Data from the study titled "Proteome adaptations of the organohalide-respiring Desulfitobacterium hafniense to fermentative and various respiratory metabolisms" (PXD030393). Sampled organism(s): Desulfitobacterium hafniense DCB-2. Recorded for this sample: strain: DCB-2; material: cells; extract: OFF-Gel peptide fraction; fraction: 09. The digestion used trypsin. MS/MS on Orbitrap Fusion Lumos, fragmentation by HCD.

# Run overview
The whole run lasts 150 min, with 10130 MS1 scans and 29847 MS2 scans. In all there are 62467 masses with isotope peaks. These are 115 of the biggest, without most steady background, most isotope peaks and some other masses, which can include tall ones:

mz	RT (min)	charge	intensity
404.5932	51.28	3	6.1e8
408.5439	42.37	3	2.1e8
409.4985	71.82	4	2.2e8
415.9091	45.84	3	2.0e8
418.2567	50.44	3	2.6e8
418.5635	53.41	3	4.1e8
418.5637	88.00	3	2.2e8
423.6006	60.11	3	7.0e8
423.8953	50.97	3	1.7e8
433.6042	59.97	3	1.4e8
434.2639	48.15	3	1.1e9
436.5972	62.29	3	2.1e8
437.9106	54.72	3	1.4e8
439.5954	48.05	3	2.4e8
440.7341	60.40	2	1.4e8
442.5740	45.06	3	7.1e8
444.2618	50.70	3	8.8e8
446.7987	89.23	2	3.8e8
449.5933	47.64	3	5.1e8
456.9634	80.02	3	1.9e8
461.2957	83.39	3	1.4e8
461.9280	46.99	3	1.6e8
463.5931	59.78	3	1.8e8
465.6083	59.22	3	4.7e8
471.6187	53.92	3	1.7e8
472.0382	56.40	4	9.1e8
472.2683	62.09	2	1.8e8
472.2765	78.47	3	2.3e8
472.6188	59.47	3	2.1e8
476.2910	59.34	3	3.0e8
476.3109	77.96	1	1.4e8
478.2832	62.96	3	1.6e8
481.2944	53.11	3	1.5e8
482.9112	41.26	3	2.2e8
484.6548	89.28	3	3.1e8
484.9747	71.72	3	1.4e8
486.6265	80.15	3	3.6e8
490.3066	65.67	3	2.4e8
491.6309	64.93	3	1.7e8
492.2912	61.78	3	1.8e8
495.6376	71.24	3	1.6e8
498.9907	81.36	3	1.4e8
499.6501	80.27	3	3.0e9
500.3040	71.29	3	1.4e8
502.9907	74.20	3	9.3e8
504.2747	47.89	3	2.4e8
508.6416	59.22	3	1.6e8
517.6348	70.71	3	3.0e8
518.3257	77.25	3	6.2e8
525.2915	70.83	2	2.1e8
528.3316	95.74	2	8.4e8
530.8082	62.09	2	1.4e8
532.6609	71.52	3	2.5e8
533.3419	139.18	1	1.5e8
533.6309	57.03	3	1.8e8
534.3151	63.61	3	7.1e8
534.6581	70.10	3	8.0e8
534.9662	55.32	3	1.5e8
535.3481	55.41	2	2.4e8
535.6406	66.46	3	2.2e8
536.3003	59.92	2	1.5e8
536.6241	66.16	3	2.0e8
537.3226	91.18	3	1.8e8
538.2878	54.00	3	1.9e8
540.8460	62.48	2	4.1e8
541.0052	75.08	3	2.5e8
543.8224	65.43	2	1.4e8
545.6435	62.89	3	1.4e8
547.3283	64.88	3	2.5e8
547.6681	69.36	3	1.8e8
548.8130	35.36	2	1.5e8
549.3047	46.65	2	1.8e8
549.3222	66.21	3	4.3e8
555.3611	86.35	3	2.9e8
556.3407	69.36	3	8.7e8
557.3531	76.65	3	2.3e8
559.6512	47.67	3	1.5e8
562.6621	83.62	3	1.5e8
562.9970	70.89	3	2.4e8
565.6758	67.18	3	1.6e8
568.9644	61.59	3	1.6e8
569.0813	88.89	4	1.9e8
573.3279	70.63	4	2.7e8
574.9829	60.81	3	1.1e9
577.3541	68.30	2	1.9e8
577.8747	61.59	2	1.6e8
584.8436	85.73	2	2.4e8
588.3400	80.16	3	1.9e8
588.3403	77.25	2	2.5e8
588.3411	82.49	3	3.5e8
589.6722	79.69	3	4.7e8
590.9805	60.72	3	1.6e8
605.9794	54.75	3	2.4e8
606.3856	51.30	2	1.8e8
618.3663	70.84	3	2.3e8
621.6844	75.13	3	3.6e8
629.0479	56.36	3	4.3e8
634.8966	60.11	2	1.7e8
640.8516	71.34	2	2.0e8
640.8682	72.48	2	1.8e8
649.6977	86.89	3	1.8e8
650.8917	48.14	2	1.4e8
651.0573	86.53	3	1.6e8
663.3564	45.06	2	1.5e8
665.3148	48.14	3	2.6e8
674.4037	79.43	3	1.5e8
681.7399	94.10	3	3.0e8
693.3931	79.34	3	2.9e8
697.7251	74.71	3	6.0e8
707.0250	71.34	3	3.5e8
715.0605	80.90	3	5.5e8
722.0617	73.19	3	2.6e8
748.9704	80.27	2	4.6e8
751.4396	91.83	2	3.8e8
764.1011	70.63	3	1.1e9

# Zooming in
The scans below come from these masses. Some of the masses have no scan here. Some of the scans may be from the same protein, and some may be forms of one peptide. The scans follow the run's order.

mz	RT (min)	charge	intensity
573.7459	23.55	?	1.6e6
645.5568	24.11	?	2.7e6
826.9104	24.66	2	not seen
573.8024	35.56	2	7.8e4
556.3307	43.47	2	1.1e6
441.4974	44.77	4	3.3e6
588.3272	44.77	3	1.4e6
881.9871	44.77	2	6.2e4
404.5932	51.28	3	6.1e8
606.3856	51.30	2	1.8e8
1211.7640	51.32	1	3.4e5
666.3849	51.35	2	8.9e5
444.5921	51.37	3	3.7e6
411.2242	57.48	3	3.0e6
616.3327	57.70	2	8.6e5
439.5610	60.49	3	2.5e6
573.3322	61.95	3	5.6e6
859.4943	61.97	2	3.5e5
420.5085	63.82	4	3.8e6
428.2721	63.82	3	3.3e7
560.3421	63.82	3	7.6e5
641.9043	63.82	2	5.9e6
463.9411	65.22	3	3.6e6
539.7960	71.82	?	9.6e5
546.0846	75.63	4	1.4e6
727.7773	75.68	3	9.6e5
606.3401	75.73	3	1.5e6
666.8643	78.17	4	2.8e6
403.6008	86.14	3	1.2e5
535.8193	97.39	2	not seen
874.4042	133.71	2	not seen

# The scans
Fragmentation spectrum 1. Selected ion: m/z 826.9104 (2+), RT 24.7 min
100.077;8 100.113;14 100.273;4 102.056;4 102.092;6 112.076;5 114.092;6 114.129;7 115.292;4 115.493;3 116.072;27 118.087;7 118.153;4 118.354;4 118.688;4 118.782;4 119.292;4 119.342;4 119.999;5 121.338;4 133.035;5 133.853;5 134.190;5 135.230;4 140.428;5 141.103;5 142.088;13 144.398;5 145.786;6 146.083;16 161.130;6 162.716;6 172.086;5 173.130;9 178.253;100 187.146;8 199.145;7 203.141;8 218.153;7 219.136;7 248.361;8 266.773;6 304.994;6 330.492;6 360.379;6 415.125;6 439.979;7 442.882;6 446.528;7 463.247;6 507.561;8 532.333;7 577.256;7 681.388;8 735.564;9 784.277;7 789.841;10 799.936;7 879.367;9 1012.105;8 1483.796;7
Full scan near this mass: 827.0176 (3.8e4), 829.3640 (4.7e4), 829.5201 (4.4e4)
Assigned peaks: no assignments
Ranked matches: unknown

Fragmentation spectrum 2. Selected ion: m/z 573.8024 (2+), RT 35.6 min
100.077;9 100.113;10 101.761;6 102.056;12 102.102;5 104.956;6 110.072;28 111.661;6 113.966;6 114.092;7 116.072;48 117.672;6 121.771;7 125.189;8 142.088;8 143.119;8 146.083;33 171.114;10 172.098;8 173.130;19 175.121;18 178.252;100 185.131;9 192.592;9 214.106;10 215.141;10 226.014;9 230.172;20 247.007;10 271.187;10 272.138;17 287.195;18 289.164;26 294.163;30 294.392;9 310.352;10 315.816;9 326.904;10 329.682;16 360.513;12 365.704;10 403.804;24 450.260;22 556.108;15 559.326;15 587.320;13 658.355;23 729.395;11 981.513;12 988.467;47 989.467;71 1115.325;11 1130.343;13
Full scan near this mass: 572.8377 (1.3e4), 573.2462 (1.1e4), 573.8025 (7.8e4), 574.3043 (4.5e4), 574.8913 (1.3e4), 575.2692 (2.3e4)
Assigned peaks: 175.121 (y1 +R), 289.164 (y2 +N), 287.195 (b1 +(tmt)-G), 450.260 (b2 +Y), 587.320 (b3 +H), 658.355 (b4 +A), 329.682 (b4++), 729.395 (b5 +A), 272.138 (y2-NH3), 559.326 (a3), 102.056 (E immonium), 110.072 (H immonium), 230.172 (cleaved tag)
Ranked matches:
1. (tmt)-GYHAAENR (99%)
From: 60 kDa chaperonin (Dhaf_0719, B8FVZ7)

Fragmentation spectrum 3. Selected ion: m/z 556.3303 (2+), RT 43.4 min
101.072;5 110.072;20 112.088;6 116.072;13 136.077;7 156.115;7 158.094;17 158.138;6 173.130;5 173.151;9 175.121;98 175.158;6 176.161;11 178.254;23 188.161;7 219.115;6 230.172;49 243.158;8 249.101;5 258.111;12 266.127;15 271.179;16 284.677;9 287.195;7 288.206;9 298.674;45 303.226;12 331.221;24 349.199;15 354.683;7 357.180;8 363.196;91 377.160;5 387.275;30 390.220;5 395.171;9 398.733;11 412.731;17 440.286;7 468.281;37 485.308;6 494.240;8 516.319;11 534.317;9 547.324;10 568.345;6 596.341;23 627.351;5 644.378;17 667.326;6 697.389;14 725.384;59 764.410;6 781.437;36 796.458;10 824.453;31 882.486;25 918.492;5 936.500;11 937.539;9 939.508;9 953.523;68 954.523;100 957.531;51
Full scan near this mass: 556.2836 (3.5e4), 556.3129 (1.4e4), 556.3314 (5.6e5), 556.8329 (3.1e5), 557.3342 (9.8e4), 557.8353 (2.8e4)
Assigned peaks: 175.121 (y1 +R), 288.206 (y2 +L), 387.275 (y3 +V), 516.319 (y4 +E), 644.378 (y5 +Q), 781.437 (y6 +H), 331.221 (b1 +(tmt)-T), 468.281 (b2 +H), 596.341 (b3 +Q), 725.384 (b4 +E), 363.196 (b4++), 824.453 (b5 +V), 412.731 (b5++), 937.539 (b6 +L), 158.094 (y1-NH3), 271.179 (y2-NH3), 627.351 (y5-NH3), 764.410 (y6-NH3), 354.683 (b4-NH3++), 303.226 (a1), 440.286 (a2), 568.345 (a3), 697.389 (a4), 796.458 (a5), 547.324 (precursor-H2O++), 258.111 (internal QE), 266.127 (internal HQ), 357.180 (internal QEV), 377.160 (internal HQE-H2O), 395.171 (internal HQE), 494.240 (internal HQEV), 101.072 (Q immonium), 110.072 (H immonium), 112.088 (R-NH3 immonium), 230.172 (cleaved tag)
Ranked matches:
1. (tmt)-THQEVLR (99%)
From: Uncharacterized protein (Dhaf_1953, B8FR78)

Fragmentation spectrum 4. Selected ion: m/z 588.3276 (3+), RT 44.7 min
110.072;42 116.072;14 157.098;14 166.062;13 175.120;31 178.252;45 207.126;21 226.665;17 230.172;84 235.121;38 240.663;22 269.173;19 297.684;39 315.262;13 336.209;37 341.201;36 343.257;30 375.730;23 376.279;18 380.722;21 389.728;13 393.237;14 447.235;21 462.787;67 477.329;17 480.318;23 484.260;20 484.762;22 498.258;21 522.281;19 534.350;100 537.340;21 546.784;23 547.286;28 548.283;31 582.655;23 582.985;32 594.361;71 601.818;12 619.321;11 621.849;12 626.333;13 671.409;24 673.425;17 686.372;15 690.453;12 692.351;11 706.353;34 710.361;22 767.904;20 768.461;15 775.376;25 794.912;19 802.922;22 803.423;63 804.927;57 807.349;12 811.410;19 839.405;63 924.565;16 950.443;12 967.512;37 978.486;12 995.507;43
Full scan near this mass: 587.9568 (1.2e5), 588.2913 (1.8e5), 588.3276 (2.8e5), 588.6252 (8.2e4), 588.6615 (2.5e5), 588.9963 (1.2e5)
Assigned peaks: 376.279 (y1 +K(tmt)), 477.329 (y2 +T), 534.350 (y3 +G), 671.409 (y4 +H), 336.209 (y4++), 768.461 (y5 +P), 995.507 (b6), 498.258 (b6++), 546.784 (b7++ +P), 375.730 (y5-H2O++), 967.512 (y7-NH3), 484.260 (y7-NH3++), 978.486 (b6-NH3), 582.655 (precursor-NH3+++), 110.072 (H immonium), 230.172 (cleaved tag), 484.762 (y7-NH3++ iso1), 547.286 (b7++ iso1), 582.985 (precursor-NH3+++ iso1)
Ranked matches:
1. (tmt)-RYETSEPHGTK(tmt) (98%)
From: HAD superfamily (Subfamily IIIA) phosphatase, TIGR01668 (Dhaf_3538, B8FQ95)

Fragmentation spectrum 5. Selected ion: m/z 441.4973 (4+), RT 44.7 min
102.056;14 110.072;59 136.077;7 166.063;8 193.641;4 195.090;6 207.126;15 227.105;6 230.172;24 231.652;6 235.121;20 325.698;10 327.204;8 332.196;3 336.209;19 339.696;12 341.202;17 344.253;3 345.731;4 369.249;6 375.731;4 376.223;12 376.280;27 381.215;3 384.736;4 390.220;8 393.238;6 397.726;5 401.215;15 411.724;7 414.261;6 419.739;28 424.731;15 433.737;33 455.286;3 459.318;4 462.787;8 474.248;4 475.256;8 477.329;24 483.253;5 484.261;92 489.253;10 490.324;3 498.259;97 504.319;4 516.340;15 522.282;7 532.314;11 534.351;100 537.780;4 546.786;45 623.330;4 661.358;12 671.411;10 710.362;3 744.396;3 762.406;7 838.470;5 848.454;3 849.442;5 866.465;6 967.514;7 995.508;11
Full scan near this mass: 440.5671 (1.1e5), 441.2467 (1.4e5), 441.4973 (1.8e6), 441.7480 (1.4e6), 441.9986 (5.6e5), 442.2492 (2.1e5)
Same neutral mass as scan 4, at another charge and at about the same time. Recurring here: that scan's b6, b6++, b7++, y1, y2, y3, y4 and y4++.
Assigned peaks: 376.280 (y1 +K(tmt)), 477.329 (y2 +T), 534.351 (y3 +G), 671.411 (y4 +H), 336.209 (y4++), 384.736 (y5++ +P), 193.641 (b1++ +(tmt)-R), 339.696 (b3++ +YE), 390.220 (b4++ +T), 866.465 (b5 +S), 433.737 (b5++), 995.508 (b6 +E), 498.259 (b6++), 546.786 (b7++ +P), 459.318 (y2-H2O), 516.340 (y3-H2O), 327.204 (y4-H2O++), 375.731 (y5-H2O++), 376.223 (y5-NH3++), 967.514 (y7-NH3), 484.261 (y7-NH3++), 532.314 (b2-NH3), 661.358 (b3-NH3), 762.406 (b4-NH3), 381.215 (b4-H2O++), 848.454 (b5-H2O), 849.442 (b5-NH3), 424.731 (b5-H2O++), 489.253 (b6-H2O++), 537.780 (b7-H2O++), 838.470 (a5), 195.090 (internal HG), 207.126 (internal PH-CO), 227.105 (internal EP), 235.121 (internal PH), 102.056 (E immonium), 110.072 (H immonium), 136.077 (Y immonium), 230.172 (cleaved tag)
Ranked matches:
1. (tmt)-RYETSEPHGTK(tmt) (99%)
From: HAD superfamily (Subfamily IIIA) phosphatase, TIGR01668 (Dhaf_3538, B8FQ95)

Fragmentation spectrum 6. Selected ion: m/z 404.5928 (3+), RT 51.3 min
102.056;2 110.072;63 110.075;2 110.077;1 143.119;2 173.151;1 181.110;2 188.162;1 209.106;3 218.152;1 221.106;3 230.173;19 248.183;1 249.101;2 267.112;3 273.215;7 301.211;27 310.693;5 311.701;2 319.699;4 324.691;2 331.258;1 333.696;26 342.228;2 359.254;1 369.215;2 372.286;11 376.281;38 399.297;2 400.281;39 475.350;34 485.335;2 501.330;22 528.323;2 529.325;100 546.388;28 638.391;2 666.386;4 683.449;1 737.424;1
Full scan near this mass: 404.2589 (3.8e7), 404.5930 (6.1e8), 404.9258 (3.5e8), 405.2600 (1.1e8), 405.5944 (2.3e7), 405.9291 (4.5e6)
Assigned peaks: 376.281 (y1 +K(tmt)), 475.350 (y2 +V), 546.388 (y3 +A), 683.449 (y4 +H), 342.228 (y4++), 301.211 (b1 +(tmt)-A), 400.281 (b2 +V), 529.325 (b3 +E), 666.386 (b4 +H), 333.696 (b4++), 737.424 (b5 +A), 369.215 (b5++), 359.254 (y1-NH3), 324.691 (b4-H2O++), 273.215 (a1), 372.286 (a2), 501.330 (a3), 638.391 (a4), 181.110 (internal HA-CO), 209.106 (internal HA), 249.101 (internal EH-H2O), 267.112 (internal EH), 102.056 (E immonium), 110.072 (H immonium), 230.173 (cleaved tag)
Ranked matches:
1. (tmt)-AVEHAVK(tmt) (99%)
From: Large ribosomal subunit protein uL13 (rplM, B8FW04)

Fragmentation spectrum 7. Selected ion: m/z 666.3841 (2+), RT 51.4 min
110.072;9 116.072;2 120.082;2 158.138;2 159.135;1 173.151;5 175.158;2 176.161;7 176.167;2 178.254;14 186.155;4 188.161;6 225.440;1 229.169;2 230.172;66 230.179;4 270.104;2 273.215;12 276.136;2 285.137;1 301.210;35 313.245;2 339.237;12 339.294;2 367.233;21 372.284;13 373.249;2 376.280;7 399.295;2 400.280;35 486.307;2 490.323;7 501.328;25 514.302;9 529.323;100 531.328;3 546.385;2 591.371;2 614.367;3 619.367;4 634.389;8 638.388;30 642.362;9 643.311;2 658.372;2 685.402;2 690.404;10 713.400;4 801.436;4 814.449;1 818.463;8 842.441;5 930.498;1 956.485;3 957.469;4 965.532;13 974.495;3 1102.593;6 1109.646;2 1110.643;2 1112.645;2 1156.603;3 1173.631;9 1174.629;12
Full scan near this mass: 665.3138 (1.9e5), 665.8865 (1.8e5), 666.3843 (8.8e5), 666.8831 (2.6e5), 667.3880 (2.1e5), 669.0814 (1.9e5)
Assigned peaks: 376.280 (y1 +K(tmt)), 490.323 (y2 +N), 619.367 (y3 +E), 690.404 (y4 +A), 818.463 (y5 +Q), 965.532 (y6 +F), 367.233 (b1 +(tmt)-H), 514.302 (b2 +F), 642.362 (b3 +Q), 713.400 (b4 +A), 842.441 (b5 +E), 956.485 (b6 +N), 801.436 (y5-NH3), 339.237 (a1), 486.307 (a2), 614.367 (a3), 685.402 (a4), 814.449 (a5), 110.072 (H immonium), 120.082 (F immonium), 230.172 (cleaved tag)
Ranked matches:
1. (tmt)-HFQAENK(tmt) (99%)
From: CRISPR-associated helicase Cas3 (Dhaf_3933, B8FSG0)

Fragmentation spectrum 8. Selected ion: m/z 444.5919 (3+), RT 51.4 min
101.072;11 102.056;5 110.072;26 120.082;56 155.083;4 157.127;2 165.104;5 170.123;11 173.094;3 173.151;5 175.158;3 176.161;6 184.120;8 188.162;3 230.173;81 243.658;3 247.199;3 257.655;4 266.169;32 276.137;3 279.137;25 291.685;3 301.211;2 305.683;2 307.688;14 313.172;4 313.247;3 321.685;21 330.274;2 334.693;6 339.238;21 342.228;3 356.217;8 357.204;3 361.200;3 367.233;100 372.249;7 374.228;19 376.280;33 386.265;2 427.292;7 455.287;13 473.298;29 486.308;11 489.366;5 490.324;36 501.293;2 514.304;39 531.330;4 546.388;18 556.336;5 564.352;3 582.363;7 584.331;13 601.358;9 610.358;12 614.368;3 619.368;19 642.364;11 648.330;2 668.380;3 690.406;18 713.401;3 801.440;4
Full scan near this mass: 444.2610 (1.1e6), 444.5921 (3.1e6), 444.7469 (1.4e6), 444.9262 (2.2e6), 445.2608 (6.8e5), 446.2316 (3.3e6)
The same neutral mass as scan 7, in a different charge state and at about the same time. Shared peaks include that scan's b1, b2, b3, b4, y1, y2, y3 and y4.
Assigned peaks: 376.280 (y1 +K(tmt)), 490.324 (y2 +N), 619.368 (y3 +E), 690.406 (y4 +A), 367.233 (b1 +(tmt)-H), 184.120 (b1++), 514.304 (b2 +F), 257.655 (b2++), 642.364 (b3 +Q), 321.685 (b3++), 713.401 (b4 +A), 357.204 (b4++), 473.298 (y2-NH3), 601.358 (y3-H2O), 801.440 (y5-NH3), 313.172 (b3-NH3++), 339.238 (a1), 486.308 (a2), 614.368 (a3), 276.137 (internal FQ), 101.072 (Q immonium), 102.056 (E immonium), 110.072 (H immonium), 120.082 (F immonium), 230.173 (cleaved tag)
Ranked matches:
1. (tmt)-HFQAENK(tmt) (99%)
From: CRISPR-associated helicase Cas3 (Dhaf_3933, B8FSG0)

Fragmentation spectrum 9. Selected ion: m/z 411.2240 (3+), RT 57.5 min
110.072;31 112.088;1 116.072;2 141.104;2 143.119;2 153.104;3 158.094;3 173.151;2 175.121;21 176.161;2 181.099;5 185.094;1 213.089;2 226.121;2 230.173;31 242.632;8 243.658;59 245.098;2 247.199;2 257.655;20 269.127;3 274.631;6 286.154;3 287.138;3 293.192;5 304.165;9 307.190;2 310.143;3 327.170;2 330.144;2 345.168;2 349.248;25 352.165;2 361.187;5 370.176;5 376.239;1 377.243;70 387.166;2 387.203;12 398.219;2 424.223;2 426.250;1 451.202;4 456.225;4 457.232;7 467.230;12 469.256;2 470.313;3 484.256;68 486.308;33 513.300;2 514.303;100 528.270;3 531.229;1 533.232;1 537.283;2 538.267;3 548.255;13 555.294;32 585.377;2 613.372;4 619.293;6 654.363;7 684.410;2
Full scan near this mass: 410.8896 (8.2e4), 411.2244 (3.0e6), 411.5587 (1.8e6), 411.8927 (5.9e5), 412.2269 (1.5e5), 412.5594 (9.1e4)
Assigned peaks: 175.121 (y1 +R), 304.165 (y2 +E), 451.202 (y3 +M(ox)), 548.255 (y4 +P), 274.631 (y4++), 619.293 (y5 +A), 377.243 (b1 +(tmt)-F), 514.303 (b2 +H), 257.655 (b2++), 613.372 (b3 +V), 307.190 (b3++), 684.410 (b4 +A), 158.094 (y1-NH3), 286.154 (y2-H2O), 287.138 (y2-NH3), 387.203 (y3-CH4SO), 484.256 (y4-CH4SO), 531.229 (y4-NH3), 242.632 (y4-CH4SO++), 555.294 (y5-CH4SO), 654.363 (y6-CH4SO), 349.248 (a1), 486.308 (a2), 585.377 (a3), 245.098 (internal PM(ox)), 110.072 (H immonium), 112.088 (R-NH3 immonium), 230.173 (cleaved tag)
Ranked matches:
1. (tmt)-FHVAPM(ox)ER (99%)
From: CRISPR-associated helicase Cas3 (Dhaf_3933, B8FSG0)

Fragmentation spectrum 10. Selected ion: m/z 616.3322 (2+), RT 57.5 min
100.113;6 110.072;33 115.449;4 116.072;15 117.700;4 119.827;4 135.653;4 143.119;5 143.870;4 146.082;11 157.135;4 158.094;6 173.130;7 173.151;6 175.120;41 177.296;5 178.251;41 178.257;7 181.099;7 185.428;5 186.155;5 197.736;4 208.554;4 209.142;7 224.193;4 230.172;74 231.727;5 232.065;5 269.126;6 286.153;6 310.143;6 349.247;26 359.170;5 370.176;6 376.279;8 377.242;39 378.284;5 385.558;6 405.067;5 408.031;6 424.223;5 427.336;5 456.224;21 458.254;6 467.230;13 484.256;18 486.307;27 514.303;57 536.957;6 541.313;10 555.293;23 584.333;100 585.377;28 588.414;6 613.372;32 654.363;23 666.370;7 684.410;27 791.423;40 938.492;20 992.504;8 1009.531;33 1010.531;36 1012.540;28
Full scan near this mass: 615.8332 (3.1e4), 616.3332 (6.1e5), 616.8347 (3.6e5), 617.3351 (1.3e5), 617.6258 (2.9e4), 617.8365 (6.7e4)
The same neutral mass as scan 9, in a different charge state and at about the same time. Recurring here: scan 9's b1, b2, b3, b4 and y1.
Assigned peaks: 175.120 (y1 +R), 377.242 (b1 +(tmt)-F), 514.303 (b2 +H), 613.372 (b3 +V), 684.410 (b4 +A), 158.094 (y1-NH3), 286.153 (y2-H2O), 484.256 (y4-CH4SO), 555.293 (y5-CH4SO), 654.363 (y6-CH4SO), 791.423 (y7-CH4SO), 349.247 (a1), 486.307 (a2), 585.377 (a3), 584.333 (precursor-CH4SO++), 110.072 (H immonium), 230.172 (cleaved tag)
Ranked matches:
1. (tmt)-FHVAPM(ox)ER (98%)
From: CRISPR-associated helicase Cas3 (Dhaf_3933, B8FSG0)

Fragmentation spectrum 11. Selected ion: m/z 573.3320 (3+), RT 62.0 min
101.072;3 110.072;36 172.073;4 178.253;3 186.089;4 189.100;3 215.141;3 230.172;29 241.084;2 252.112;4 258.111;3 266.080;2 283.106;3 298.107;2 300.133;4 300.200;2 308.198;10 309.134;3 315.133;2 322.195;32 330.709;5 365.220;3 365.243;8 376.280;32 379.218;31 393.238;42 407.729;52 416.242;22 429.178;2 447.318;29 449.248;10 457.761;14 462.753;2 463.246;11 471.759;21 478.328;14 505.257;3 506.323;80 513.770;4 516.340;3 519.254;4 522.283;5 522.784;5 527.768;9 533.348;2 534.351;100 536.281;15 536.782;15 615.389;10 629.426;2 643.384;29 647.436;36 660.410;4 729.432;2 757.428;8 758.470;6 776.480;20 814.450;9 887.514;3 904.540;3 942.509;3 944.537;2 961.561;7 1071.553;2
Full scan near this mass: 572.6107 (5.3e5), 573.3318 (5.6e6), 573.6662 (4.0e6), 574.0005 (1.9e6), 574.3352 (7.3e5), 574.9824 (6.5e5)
Assigned peaks: 376.280 (y1 +K(tmt)), 447.318 (y2 +A), 534.351 (y3 +S), 647.436 (y4 +I), 776.480 (y5 +E), 904.540 (y6 +Q), 961.561 (y7 +G), 393.238 (b1 +(tmt)-Y), 506.323 (b2 +I), 643.384 (b3 +H), 322.195 (b3++), 757.428 (b4 +N), 379.218 (b4++), 814.450 (b5 +G), 407.729 (b5++), 942.509 (b6 +Q), 471.759 (b6++), 1071.553 (b7 +E), 536.281 (b7++), 516.340 (y3-H2O), 629.426 (y4-H2O), 758.470 (y5-H2O), 887.514 (y6-NH3), 944.537 (y7-NH3), 462.753 (b6-H2O++), 463.246 (b6-NH3++), 527.768 (b7-NH3++), 365.243 (a1), 478.328 (a2), 615.389 (a3), 729.432 (a4), 172.073 (internal NG), 186.089 (internal GQ), 252.112 (internal HN), 258.111 (internal QE), 300.133 (internal NGQ), 309.134 (internal HNG), 315.133 (internal GQE), 429.178 (internal NGQE), 101.072 (Q immonium), 110.072 (H immonium), 230.172 (cleaved tag), 536.782 (b7++ iso1)
Ranked matches:
1. (tmt)-YIHNGQEISAK(tmt) (99%)
From: FAD dependent oxidoreductase (Dhaf_4237, B8FUH4)

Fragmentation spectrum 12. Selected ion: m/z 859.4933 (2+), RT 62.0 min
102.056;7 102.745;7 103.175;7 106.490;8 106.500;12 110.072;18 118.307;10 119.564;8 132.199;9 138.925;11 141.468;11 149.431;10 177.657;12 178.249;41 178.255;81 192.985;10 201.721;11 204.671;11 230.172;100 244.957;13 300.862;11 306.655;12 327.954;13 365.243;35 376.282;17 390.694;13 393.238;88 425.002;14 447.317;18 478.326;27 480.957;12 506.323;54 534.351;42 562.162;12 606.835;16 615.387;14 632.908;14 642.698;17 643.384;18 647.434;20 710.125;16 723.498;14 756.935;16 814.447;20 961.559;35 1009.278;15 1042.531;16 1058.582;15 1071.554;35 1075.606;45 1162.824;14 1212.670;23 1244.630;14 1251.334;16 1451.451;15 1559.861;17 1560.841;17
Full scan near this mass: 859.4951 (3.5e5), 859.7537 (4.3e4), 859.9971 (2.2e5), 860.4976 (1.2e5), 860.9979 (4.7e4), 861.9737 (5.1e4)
Same neutral mass as scan 11, at another charge and at about the same time. Shared peaks include that scan's b3, b5, b7, y1, y2, y3, y4 and y7.
Assigned peaks: 376.282 (y1 +K(tmt)), 447.317 (y2 +A), 534.351 (y3 +S), 647.434 (y4 +I), 961.559 (y7 +GQE), 1075.606 (y8 +N), 1212.670 (y9 +H), 606.835 (y9++), 393.238 (b1 +(tmt)-Y), 506.323 (b2 +I), 643.384 (b3 +H), 814.447 (b5 +NG), 1071.554 (b7 +QE), 1058.582 (y8-NH3), 365.243 (a1), 478.326 (a2), 615.387 (a3), 102.056 (E immonium), 110.072 (H immonium), 230.172 (cleaved tag)
Ranked matches:
1. (tmt)-YIHNGQEISAK(tmt) (99%)
From: FAD dependent oxidoreductase (Dhaf_4237, B8FUH4)

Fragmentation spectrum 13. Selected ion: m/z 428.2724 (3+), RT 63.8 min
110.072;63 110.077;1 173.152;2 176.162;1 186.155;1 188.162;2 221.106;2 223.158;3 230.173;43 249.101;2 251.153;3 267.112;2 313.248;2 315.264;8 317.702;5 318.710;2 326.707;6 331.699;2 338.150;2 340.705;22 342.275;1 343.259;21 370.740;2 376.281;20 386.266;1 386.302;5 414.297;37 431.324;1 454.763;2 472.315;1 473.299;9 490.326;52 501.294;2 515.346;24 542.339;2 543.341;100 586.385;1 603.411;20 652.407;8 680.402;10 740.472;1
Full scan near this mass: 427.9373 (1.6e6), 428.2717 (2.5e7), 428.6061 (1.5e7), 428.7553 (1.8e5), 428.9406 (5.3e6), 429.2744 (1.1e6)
Assigned peaks: 376.281 (y1 +K(tmt)), 490.326 (y2 +N), 603.411 (y3 +L), 740.472 (y4 +H), 370.740 (y4++), 343.259 (b1 +(tmt)-L), 414.297 (b2 +A), 543.341 (b3 +E), 680.402 (b4 +H), 340.705 (b4++), 472.315 (y2-H2O), 473.299 (y2-NH3), 586.385 (y3-NH3), 331.699 (b4-H2O++), 315.264 (a1), 386.302 (a2), 515.346 (a3), 652.407 (a4), 223.158 (internal HL-CO), 249.101 (internal EH-H2O), 251.153 (internal HL), 267.112 (internal EH), 338.150 (internal AEH), 110.072 (H immonium), 230.173 (cleaved tag)
Ranked matches:
1. (tmt)-LAEHLNK(tmt) (99%)
From: Flagellar protein FlaG protein (Dhaf_4190, B8FTV5)

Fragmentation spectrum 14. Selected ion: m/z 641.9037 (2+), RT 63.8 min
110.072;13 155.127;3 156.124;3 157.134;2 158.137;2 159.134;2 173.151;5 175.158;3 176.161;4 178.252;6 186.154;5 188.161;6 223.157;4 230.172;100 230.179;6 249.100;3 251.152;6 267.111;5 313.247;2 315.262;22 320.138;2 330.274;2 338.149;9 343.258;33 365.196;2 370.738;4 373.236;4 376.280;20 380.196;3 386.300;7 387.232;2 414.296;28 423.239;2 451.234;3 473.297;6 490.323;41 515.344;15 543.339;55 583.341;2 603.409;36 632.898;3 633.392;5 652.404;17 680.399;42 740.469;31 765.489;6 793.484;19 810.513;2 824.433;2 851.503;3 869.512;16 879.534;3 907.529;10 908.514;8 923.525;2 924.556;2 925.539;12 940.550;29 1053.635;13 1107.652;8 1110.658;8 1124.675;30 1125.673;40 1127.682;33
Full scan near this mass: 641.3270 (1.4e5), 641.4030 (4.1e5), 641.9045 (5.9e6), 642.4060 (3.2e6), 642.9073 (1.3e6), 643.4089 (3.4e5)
The same neutral mass as scan 13, at another charge and at about the same time. The peaks in common include that scan's b2, b3, b4, y1, y2, y3, y4 and y4++.
Assigned peaks: 376.280 (y1 +K(tmt)), 490.323 (y2 +N), 603.409 (y3 +L), 740.469 (y4 +H), 370.738 (y4++), 869.512 (y5 +E), 940.550 (y6 +A), 343.258 (b1 +(tmt)-L), 414.296 (b2 +A), 543.339 (b3 +E), 680.399 (b4 +H), 793.484 (b5 +L), 907.529 (b6 +N), 473.297 (y2-NH3), 851.503 (y5-H2O), 923.525 (y6-NH3), 315.262 (a1), 386.300 (a2), 515.344 (a3), 652.404 (a4), 765.489 (a5), 879.534 (a6), 632.898 (precursor-H2O++), 633.392 (precursor-NH3++), 223.157 (internal HL-CO), 249.100 (internal EH-H2O), 251.152 (internal HL), 267.111 (internal EH), 320.138 (internal AEH-H2O), 338.149 (internal AEH), 365.196 (internal HLN), 380.196 (internal EHL), 451.234 (internal AEHL), 110.072 (H immonium), 230.172 (cleaved tag)
Ranked matches:
1. (tmt)-LAEHLNK(tmt) (99%)
From: Flagellar protein FlaG protein (Dhaf_4190, B8FTV5)

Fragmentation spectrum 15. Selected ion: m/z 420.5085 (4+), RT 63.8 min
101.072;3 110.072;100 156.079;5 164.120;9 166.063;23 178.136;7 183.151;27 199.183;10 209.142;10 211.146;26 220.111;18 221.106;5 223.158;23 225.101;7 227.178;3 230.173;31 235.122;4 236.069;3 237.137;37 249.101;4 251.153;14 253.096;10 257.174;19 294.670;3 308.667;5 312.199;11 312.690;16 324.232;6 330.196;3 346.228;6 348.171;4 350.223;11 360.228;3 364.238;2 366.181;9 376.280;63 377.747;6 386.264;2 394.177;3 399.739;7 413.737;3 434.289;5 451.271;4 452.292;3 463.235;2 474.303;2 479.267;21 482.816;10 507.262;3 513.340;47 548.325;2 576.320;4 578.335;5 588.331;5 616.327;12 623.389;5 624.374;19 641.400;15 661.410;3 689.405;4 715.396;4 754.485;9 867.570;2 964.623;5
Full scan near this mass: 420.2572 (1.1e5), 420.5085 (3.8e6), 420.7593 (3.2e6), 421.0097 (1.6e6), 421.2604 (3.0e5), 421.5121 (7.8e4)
Assigned peaks: 376.280 (y1 +K(tmt)), 513.340 (y2 +H), 257.174 (y2++), 641.400 (y3 +Q), 754.485 (y4 +I), 377.747 (y4++), 867.570 (y5 +L), 434.289 (y5++), 964.623 (y6 +P), 482.816 (y6++), 237.137 (b2 +VH), 350.223 (b3 +I), 578.335 (b5 +LD), 715.396 (b6 +H), 623.389 (y3-H2O), 624.374 (y3-NH3), 312.690 (y3-NH3++), 474.303 (y6-NH3++), 209.142 (a2), 183.151 (internal PL-CO), 199.183 (internal IL-CO), 211.146 (internal PL), 223.158 (internal HI-CO), 225.101 (internal DH-CO), 227.178 (internal IL), 235.122 (internal HP), 251.153 (internal HI), 253.096 (internal DH), 324.232 (internal PLI), 364.238 (internal HIL), 366.181 (internal LDH), 452.292 (internal PLIQ), 463.235 (internal LDHP), 479.267 (internal HILD), 101.072 (Q immonium), 110.072 (H immonium), 230.173 (cleaved tag)
Ranked matches:
1. VHILDHPLIQHK(tmt) (99%)
From: Uracil phosphoribosyltransferase (upp, B8FZ68)

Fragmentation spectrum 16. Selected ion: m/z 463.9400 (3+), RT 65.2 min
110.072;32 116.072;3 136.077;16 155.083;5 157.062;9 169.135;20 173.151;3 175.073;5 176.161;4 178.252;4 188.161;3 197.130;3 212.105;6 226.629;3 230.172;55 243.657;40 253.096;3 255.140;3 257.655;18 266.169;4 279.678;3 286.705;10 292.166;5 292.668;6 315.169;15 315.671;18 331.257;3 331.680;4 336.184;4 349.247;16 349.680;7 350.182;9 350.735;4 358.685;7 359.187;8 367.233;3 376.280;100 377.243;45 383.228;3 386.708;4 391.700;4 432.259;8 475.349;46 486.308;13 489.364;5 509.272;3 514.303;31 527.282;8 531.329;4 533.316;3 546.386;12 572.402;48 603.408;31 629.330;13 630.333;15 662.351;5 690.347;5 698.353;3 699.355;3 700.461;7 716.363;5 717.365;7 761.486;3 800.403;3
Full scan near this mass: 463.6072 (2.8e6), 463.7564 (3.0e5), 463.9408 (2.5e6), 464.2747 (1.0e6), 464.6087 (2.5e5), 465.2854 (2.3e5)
Assigned peaks: 376.280 (y1 +K(tmt)), 489.364 (y2 +L), 546.386 (y3 +G), 603.408 (y4 +G), 700.461 (y5 +P), 350.735 (y5++), 383.228 (b1 +(tmt)-H(ox)), 527.282 (b3 +SG), 690.347 (b4 +Y), 226.629 (b2-H2O++), 509.272 (b3-H2O), 255.140 (b3-H2O++), 662.351 (a4), 212.105 (internal PGG), 110.072 (H immonium), 136.077 (Y immonium), 230.172 (cleaved tag)
Ranked matches:
1. (tmt)-H(ox)SGYPGGLK(tmt) (70%)
2. other (30%)
From: Large ribosomal subunit protein uL13 (rplM, B8FW04), if the peptide is right

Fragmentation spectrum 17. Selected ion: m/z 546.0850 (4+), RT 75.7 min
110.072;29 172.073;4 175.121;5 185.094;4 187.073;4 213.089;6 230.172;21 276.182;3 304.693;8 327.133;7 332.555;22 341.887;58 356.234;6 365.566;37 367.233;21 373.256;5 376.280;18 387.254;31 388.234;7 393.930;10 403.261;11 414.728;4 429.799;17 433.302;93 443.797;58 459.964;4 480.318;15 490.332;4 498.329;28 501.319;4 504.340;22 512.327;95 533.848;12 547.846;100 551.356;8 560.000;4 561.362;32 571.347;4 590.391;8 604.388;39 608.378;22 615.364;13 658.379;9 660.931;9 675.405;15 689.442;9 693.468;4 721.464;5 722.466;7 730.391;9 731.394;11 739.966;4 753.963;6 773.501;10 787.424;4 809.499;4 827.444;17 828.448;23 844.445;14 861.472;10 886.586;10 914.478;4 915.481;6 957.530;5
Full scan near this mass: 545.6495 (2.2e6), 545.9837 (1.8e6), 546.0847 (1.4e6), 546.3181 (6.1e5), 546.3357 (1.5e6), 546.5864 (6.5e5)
Assigned peaks: 376.280 (y1 +K(tmt)), 433.302 (y2 +G), 504.340 (y3 +A), 561.362 (y4 +G), 675.405 (y5 +N), 861.472 (y7 +GE), 773.501 (b3 +(tmt)-K(tmt)GE), 387.254 (b3++), 886.586 (b4 +I), 443.797 (b4++), 512.327 (b5++ +H), 341.887 (b5+++), 547.846 (b6++ +A), 365.566 (b6+++), 604.388 (b7++ +L), 403.261 (b7+++), 660.931 (b8++ +L), 689.442 (b9++ +G), 459.964 (b9+++), 753.963 (b10++ +E), 560.000 (b12+++ +NG), 658.379 (y5-NH3), 787.424 (y6-NH3), 844.445 (y7-NH3), 957.530 (y8-NH3), 172.073 (internal NG), 187.073 (internal GE), 110.072 (H immonium), 230.172 (cleaved tag)
Ranked matches:
1. (tmt)-K(tmt)GEIHALLGENGAGK(tmt) (99%)
From: ABC transporter related (Dhaf_2258, B8FSS8)
Probable co-eluting peptide: (tmt)-HLAGLSPDNIVNR, 3+, precursor 545.65. Ions: 175.121 (y1), 388.234 (y3), 480.318 (b2), 501.319 (y4), 551.356 (b3), 608.378 (b4), 615.364 (y5), 721.464 (b5), 730.391 (y6), 827.444 (y7), 914.478 (y8)

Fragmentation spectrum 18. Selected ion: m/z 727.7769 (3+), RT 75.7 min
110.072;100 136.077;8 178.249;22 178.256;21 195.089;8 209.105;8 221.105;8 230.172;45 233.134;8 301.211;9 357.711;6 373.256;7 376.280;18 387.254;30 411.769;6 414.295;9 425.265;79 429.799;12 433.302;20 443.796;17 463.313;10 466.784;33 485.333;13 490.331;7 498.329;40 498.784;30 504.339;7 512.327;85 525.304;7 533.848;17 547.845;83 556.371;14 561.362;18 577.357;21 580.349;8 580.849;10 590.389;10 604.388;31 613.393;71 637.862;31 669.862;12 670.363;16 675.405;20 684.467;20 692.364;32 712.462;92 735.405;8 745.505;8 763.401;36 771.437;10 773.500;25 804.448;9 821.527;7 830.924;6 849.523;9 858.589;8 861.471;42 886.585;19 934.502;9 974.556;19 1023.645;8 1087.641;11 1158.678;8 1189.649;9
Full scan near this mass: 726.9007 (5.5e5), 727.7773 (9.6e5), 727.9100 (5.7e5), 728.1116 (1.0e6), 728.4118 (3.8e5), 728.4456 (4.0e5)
The same neutral mass as scan 17, in a different charge state and at about the same time. Shared peaks include scan 17's b6++, b7++, y1, y2, y3, y4, y5 and y7.
Assigned peaks: 376.280 (y1 +K(tmt)), 433.302 (y2 +G), 504.339 (y3 +A), 561.362 (y4 +G), 675.405 (y5 +N), 804.448 (y6 +E), 861.471 (y7 +G), 974.556 (y8 +L), 1087.641 (y9 +L), 1158.678 (y10 +A), 773.500 (b3 +(tmt)-K(tmt)GE), 387.254 (b3++), 886.585 (b4 +I), 443.796 (b4++), 1023.645 (b5 +H), 512.327 (b5++), 547.845 (b6++ +A), 604.388 (b7++ +L), 745.505 (a3), 858.589 (a4), 209.105 (internal HA), 110.072 (H immonium), 230.172 (cleaved tag)
Ranked matches:
1. (tmt)-K(tmt)GEIHALLGENGAGK(tmt) (99%)
From: ABC transporter related (Dhaf_2258, B8FSS8)

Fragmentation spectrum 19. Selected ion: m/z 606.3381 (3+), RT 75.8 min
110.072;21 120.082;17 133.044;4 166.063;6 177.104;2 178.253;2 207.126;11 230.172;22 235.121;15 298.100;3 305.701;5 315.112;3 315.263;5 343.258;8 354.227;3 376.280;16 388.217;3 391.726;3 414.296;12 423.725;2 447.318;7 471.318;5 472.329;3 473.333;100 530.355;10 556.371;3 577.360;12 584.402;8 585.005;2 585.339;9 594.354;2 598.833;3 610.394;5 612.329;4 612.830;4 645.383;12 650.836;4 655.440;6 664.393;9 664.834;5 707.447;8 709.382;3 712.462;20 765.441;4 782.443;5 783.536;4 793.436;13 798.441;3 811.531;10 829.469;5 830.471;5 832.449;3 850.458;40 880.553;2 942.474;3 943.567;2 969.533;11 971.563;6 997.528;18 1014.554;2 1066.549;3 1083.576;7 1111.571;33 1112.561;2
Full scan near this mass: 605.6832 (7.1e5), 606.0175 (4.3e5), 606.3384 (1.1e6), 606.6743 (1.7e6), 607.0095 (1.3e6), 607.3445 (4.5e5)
Assigned peaks: 376.280 (y1 +K(tmt)), 447.318 (y2 +A), 594.354 (y3 +M(ox)), 709.382 (y4 +D), 423.725 (y5++ +H), 343.258 (b1 +(tmt)-L), 414.296 (b2 +A), 471.318 (b3 +G), 584.402 (b4 +L), 655.440 (b5 +A), 712.462 (b6 +G), 811.531 (b7 +V), 971.563 (b8 +C(cam)), 612.329 (b10++ +HD), 530.355 (y3-CH4SO), 645.383 (y4-CH4SO), 782.443 (y5-CH4SO), 391.726 (y5-CH4SO++), 942.474 (y6-CH4SO), 315.263 (a1), 783.536 (a7), 943.567 (a8), 585.005 (precursor-CH4SO+++), 110.072 (H immonium), 133.044 (C(cam) immonium), 230.172 (cleaved tag), 612.830 (b10++ iso1)
Ranked matches:
1. (tmt)-LAGLAGVC(cam)HDM(ox)AK(tmt) (99%)
From: CRISPR-associated helicase Cas3 (Dhaf_3933, B8FSG0)
Probable co-eluting peptide: (tmt)-LAYSEGFNPHPK(tmt), 3+, precursor 606.68. Ions: 473.333 (y2), 577.360 (b3), 610.394 (y3), 664.393 (b4), 707.447 (y4), 793.436 (b5), 850.458 (b6), 997.528 (b7), 1111.571 (b8)

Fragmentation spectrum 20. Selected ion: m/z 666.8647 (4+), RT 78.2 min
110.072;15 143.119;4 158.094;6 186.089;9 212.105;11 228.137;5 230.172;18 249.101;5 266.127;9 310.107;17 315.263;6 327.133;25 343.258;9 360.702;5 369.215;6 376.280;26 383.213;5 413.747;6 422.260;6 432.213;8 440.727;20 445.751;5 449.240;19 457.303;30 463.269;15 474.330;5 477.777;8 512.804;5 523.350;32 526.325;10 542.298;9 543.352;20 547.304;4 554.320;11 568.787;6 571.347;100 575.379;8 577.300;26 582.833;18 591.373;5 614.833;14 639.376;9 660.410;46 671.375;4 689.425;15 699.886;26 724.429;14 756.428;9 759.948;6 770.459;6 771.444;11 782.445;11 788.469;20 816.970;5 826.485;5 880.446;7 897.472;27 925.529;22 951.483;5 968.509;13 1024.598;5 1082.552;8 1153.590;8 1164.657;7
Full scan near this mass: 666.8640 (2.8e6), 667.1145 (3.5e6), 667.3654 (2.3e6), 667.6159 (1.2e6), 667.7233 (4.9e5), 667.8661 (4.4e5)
Assigned peaks: 376.280 (y1 +K(tmt)), 523.350 (y2 +F), 660.410 (y3 +H), 788.469 (y4 +Q), 925.529 (y5 +H), 463.269 (y5++), 1024.598 (y6 +V), 512.804 (y6++), 614.833 (y8++ +GM(ox)), 671.375 (y9++ +I), 699.886 (y10++ +G), 756.428 (y11++ +L), 343.258 (b1 +(tmt)-I), 457.303 (b2 +N), 571.347 (b3 +N), 782.445 (b5 +PN), 897.472 (b6 +D), 968.509 (b7 +A), 1082.552 (b8 +N), 1153.590 (b9 +A), 770.459 (y4-H2O), 771.444 (y4-NH3), 1164.657 (y8-CH4SO), 582.833 (y8-CH4SO++), 639.376 (y9-CH4SO++), 724.429 (y11-CH4SO++), 554.320 (b3-NH3), 880.446 (b6-NH3), 951.483 (b7-NH3), 315.263 (a1), 543.352 (a3), 158.094 (internal AN-CO), 186.089 (internal AN), 212.105 (internal NP), 228.137 (internal GIG), 266.127 (internal HQ), 327.133 (internal PND), 110.072 (H immonium), 230.172 (cleaved tag)
Ranked matches:
1. (tmt)-INNPNDANALGIGM(ox)VHQHFK(tmt) (99%)
From: ABC transporter related (Dhaf_2258, B8FSS8)

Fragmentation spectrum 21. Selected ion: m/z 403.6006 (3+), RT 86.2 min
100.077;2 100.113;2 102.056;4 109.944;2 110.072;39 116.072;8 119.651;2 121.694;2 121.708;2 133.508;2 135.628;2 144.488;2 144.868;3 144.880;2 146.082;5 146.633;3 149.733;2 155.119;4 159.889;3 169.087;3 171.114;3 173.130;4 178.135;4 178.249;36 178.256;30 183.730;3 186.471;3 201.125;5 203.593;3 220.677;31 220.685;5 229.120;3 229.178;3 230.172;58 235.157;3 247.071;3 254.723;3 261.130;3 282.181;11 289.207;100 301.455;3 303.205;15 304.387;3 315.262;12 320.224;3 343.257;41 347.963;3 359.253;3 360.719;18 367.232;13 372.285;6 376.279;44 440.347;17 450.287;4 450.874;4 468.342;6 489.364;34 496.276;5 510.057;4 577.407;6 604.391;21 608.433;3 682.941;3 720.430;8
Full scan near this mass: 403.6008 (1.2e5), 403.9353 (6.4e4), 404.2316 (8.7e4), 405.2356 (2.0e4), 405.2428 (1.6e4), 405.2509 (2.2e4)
Assigned peaks: no assignments
Ranked matches: no reliable match

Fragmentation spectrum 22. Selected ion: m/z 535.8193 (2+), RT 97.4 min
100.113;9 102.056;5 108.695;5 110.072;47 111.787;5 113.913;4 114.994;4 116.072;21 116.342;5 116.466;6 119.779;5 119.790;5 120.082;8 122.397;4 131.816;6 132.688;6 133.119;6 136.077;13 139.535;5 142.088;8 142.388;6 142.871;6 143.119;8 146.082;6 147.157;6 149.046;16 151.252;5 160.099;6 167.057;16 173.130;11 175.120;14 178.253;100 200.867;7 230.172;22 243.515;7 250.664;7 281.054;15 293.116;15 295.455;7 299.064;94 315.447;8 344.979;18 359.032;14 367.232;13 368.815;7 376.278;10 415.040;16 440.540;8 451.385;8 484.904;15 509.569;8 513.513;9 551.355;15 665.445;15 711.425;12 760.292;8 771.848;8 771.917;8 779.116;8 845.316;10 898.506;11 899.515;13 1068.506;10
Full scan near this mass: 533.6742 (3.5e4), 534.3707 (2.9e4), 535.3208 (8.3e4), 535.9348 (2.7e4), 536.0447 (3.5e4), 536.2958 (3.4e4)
Assigned peaks: no assignments
Ranked matches: no reliable match

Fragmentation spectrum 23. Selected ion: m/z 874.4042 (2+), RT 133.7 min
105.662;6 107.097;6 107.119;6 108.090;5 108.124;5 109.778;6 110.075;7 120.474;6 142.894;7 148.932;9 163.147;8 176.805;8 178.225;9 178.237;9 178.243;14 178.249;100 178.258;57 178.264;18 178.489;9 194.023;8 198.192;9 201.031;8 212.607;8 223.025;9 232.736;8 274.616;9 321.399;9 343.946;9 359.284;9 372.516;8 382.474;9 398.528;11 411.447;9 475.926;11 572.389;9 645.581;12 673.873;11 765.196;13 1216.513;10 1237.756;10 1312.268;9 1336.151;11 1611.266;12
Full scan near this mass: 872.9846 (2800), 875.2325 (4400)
Assigned peaks: no assignments
Ranked matches: no peptide assigned

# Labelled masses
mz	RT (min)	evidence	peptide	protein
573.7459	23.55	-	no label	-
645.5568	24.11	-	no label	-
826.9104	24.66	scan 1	no label	-
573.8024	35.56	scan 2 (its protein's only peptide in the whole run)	(tmt)-GYHAAENR	60 kDa chaperonin (B8FVZ7) (rests on one peptide)
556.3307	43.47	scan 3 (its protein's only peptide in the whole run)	(tmt)-THQEVLR	Uncharacterized protein (B8FR78) (rests on one peptide)
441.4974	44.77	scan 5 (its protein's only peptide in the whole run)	(tmt)-RYETSEPHGTK(tmt)	HAD superfamily (Subfamily IIIA) phosphatase, TIGR01668 (B8FQ95) (rests on one peptide)
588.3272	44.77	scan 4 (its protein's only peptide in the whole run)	(tmt)-RYETSEPHGTK(tmt)	HAD superfamily (Subfamily IIIA) phosphatase, TIGR01668 (B8FQ95) (rests on one peptide)
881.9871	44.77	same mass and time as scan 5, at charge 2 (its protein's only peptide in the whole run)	(tmt)-RYETSEPHGTK(tmt)	HAD superfamily (Subfamily IIIA) phosphatase, TIGR01668 (B8FQ95) (rests on one peptide)
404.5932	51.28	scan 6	(tmt)-AVEHAVK(tmt)	rplM
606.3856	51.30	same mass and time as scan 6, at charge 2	(tmt)-AVEHAVK(tmt)	rplM
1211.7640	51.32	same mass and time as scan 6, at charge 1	(tmt)-AVEHAVK(tmt)	rplM
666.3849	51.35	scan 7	(tmt)-HFQAENK(tmt)	CRISPR-associated helicase Cas3 (B8FSG0)
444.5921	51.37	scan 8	(tmt)-HFQAENK(tmt)	CRISPR-associated helicase Cas3 (B8FSG0)
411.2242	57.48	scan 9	(tmt)-FHVAPM(ox)ER	CRISPR-associated helicase Cas3 (B8FSG0)
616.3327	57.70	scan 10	(tmt)-FHVAPM(ox)ER	CRISPR-associated helicase Cas3 (B8FSG0)
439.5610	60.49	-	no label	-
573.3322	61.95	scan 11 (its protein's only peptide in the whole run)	(tmt)-YIHNGQEISAK(tmt)	FAD dependent oxidoreductase (B8FUH4) (rests on one peptide)
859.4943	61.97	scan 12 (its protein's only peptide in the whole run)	(tmt)-YIHNGQEISAK(tmt)	FAD dependent oxidoreductase (B8FUH4) (rests on one peptide)
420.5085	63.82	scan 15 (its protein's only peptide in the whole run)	VHILDHPLIQHK(tmt)	upp (rests on one peptide)
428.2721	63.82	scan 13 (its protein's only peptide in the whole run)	(tmt)-LAEHLNK(tmt)	Flagellar protein FlaG protein (B8FTV5) (rests on one peptide)
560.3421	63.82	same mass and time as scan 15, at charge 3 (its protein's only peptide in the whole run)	VHILDHPLIQHK(tmt)	upp (rests on one peptide)
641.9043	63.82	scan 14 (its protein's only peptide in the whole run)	(tmt)-LAEHLNK(tmt)	Flagellar protein FlaG protein (B8FTV5) (rests on one peptide)
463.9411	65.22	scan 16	(tmt)-H(ox)SGYPGGLK(tmt) (uncertain)	rplM, if the peptide is right
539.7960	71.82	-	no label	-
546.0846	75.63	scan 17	(tmt)-K(tmt)GEIHALLGENGAGK(tmt)	ABC transporter related (B8FSS8)
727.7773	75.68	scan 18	(tmt)-K(tmt)GEIHALLGENGAGK(tmt)	ABC transporter related (B8FSS8)
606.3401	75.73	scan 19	(tmt)-LAGLAGVC(cam)HDM(ox)AK(tmt)	CRISPR-associated helicase Cas3 (B8FSG0)
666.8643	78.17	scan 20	(tmt)-INNPNDANALGIGM(ox)VHQHFK(tmt)	ABC transporter related (B8FSS8)
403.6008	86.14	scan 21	no label	-
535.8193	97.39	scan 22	no label	-
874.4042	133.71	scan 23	no label	-

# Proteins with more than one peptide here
- Scans 7, 8, 9, 10 and 19: 3 peptides of CRISPR-associated helicase Cas3 (Dhaf_3933, B8FSG0). These scans cover residues 54-66, 220-227 and 545-551 of its 805 residues.
- Scans 17, 18 and 20: 2 peptides of ABC transporter related (Dhaf_2258, B8FSS8). These scans cover residues 30-44 and 71-90 of its 514 residues.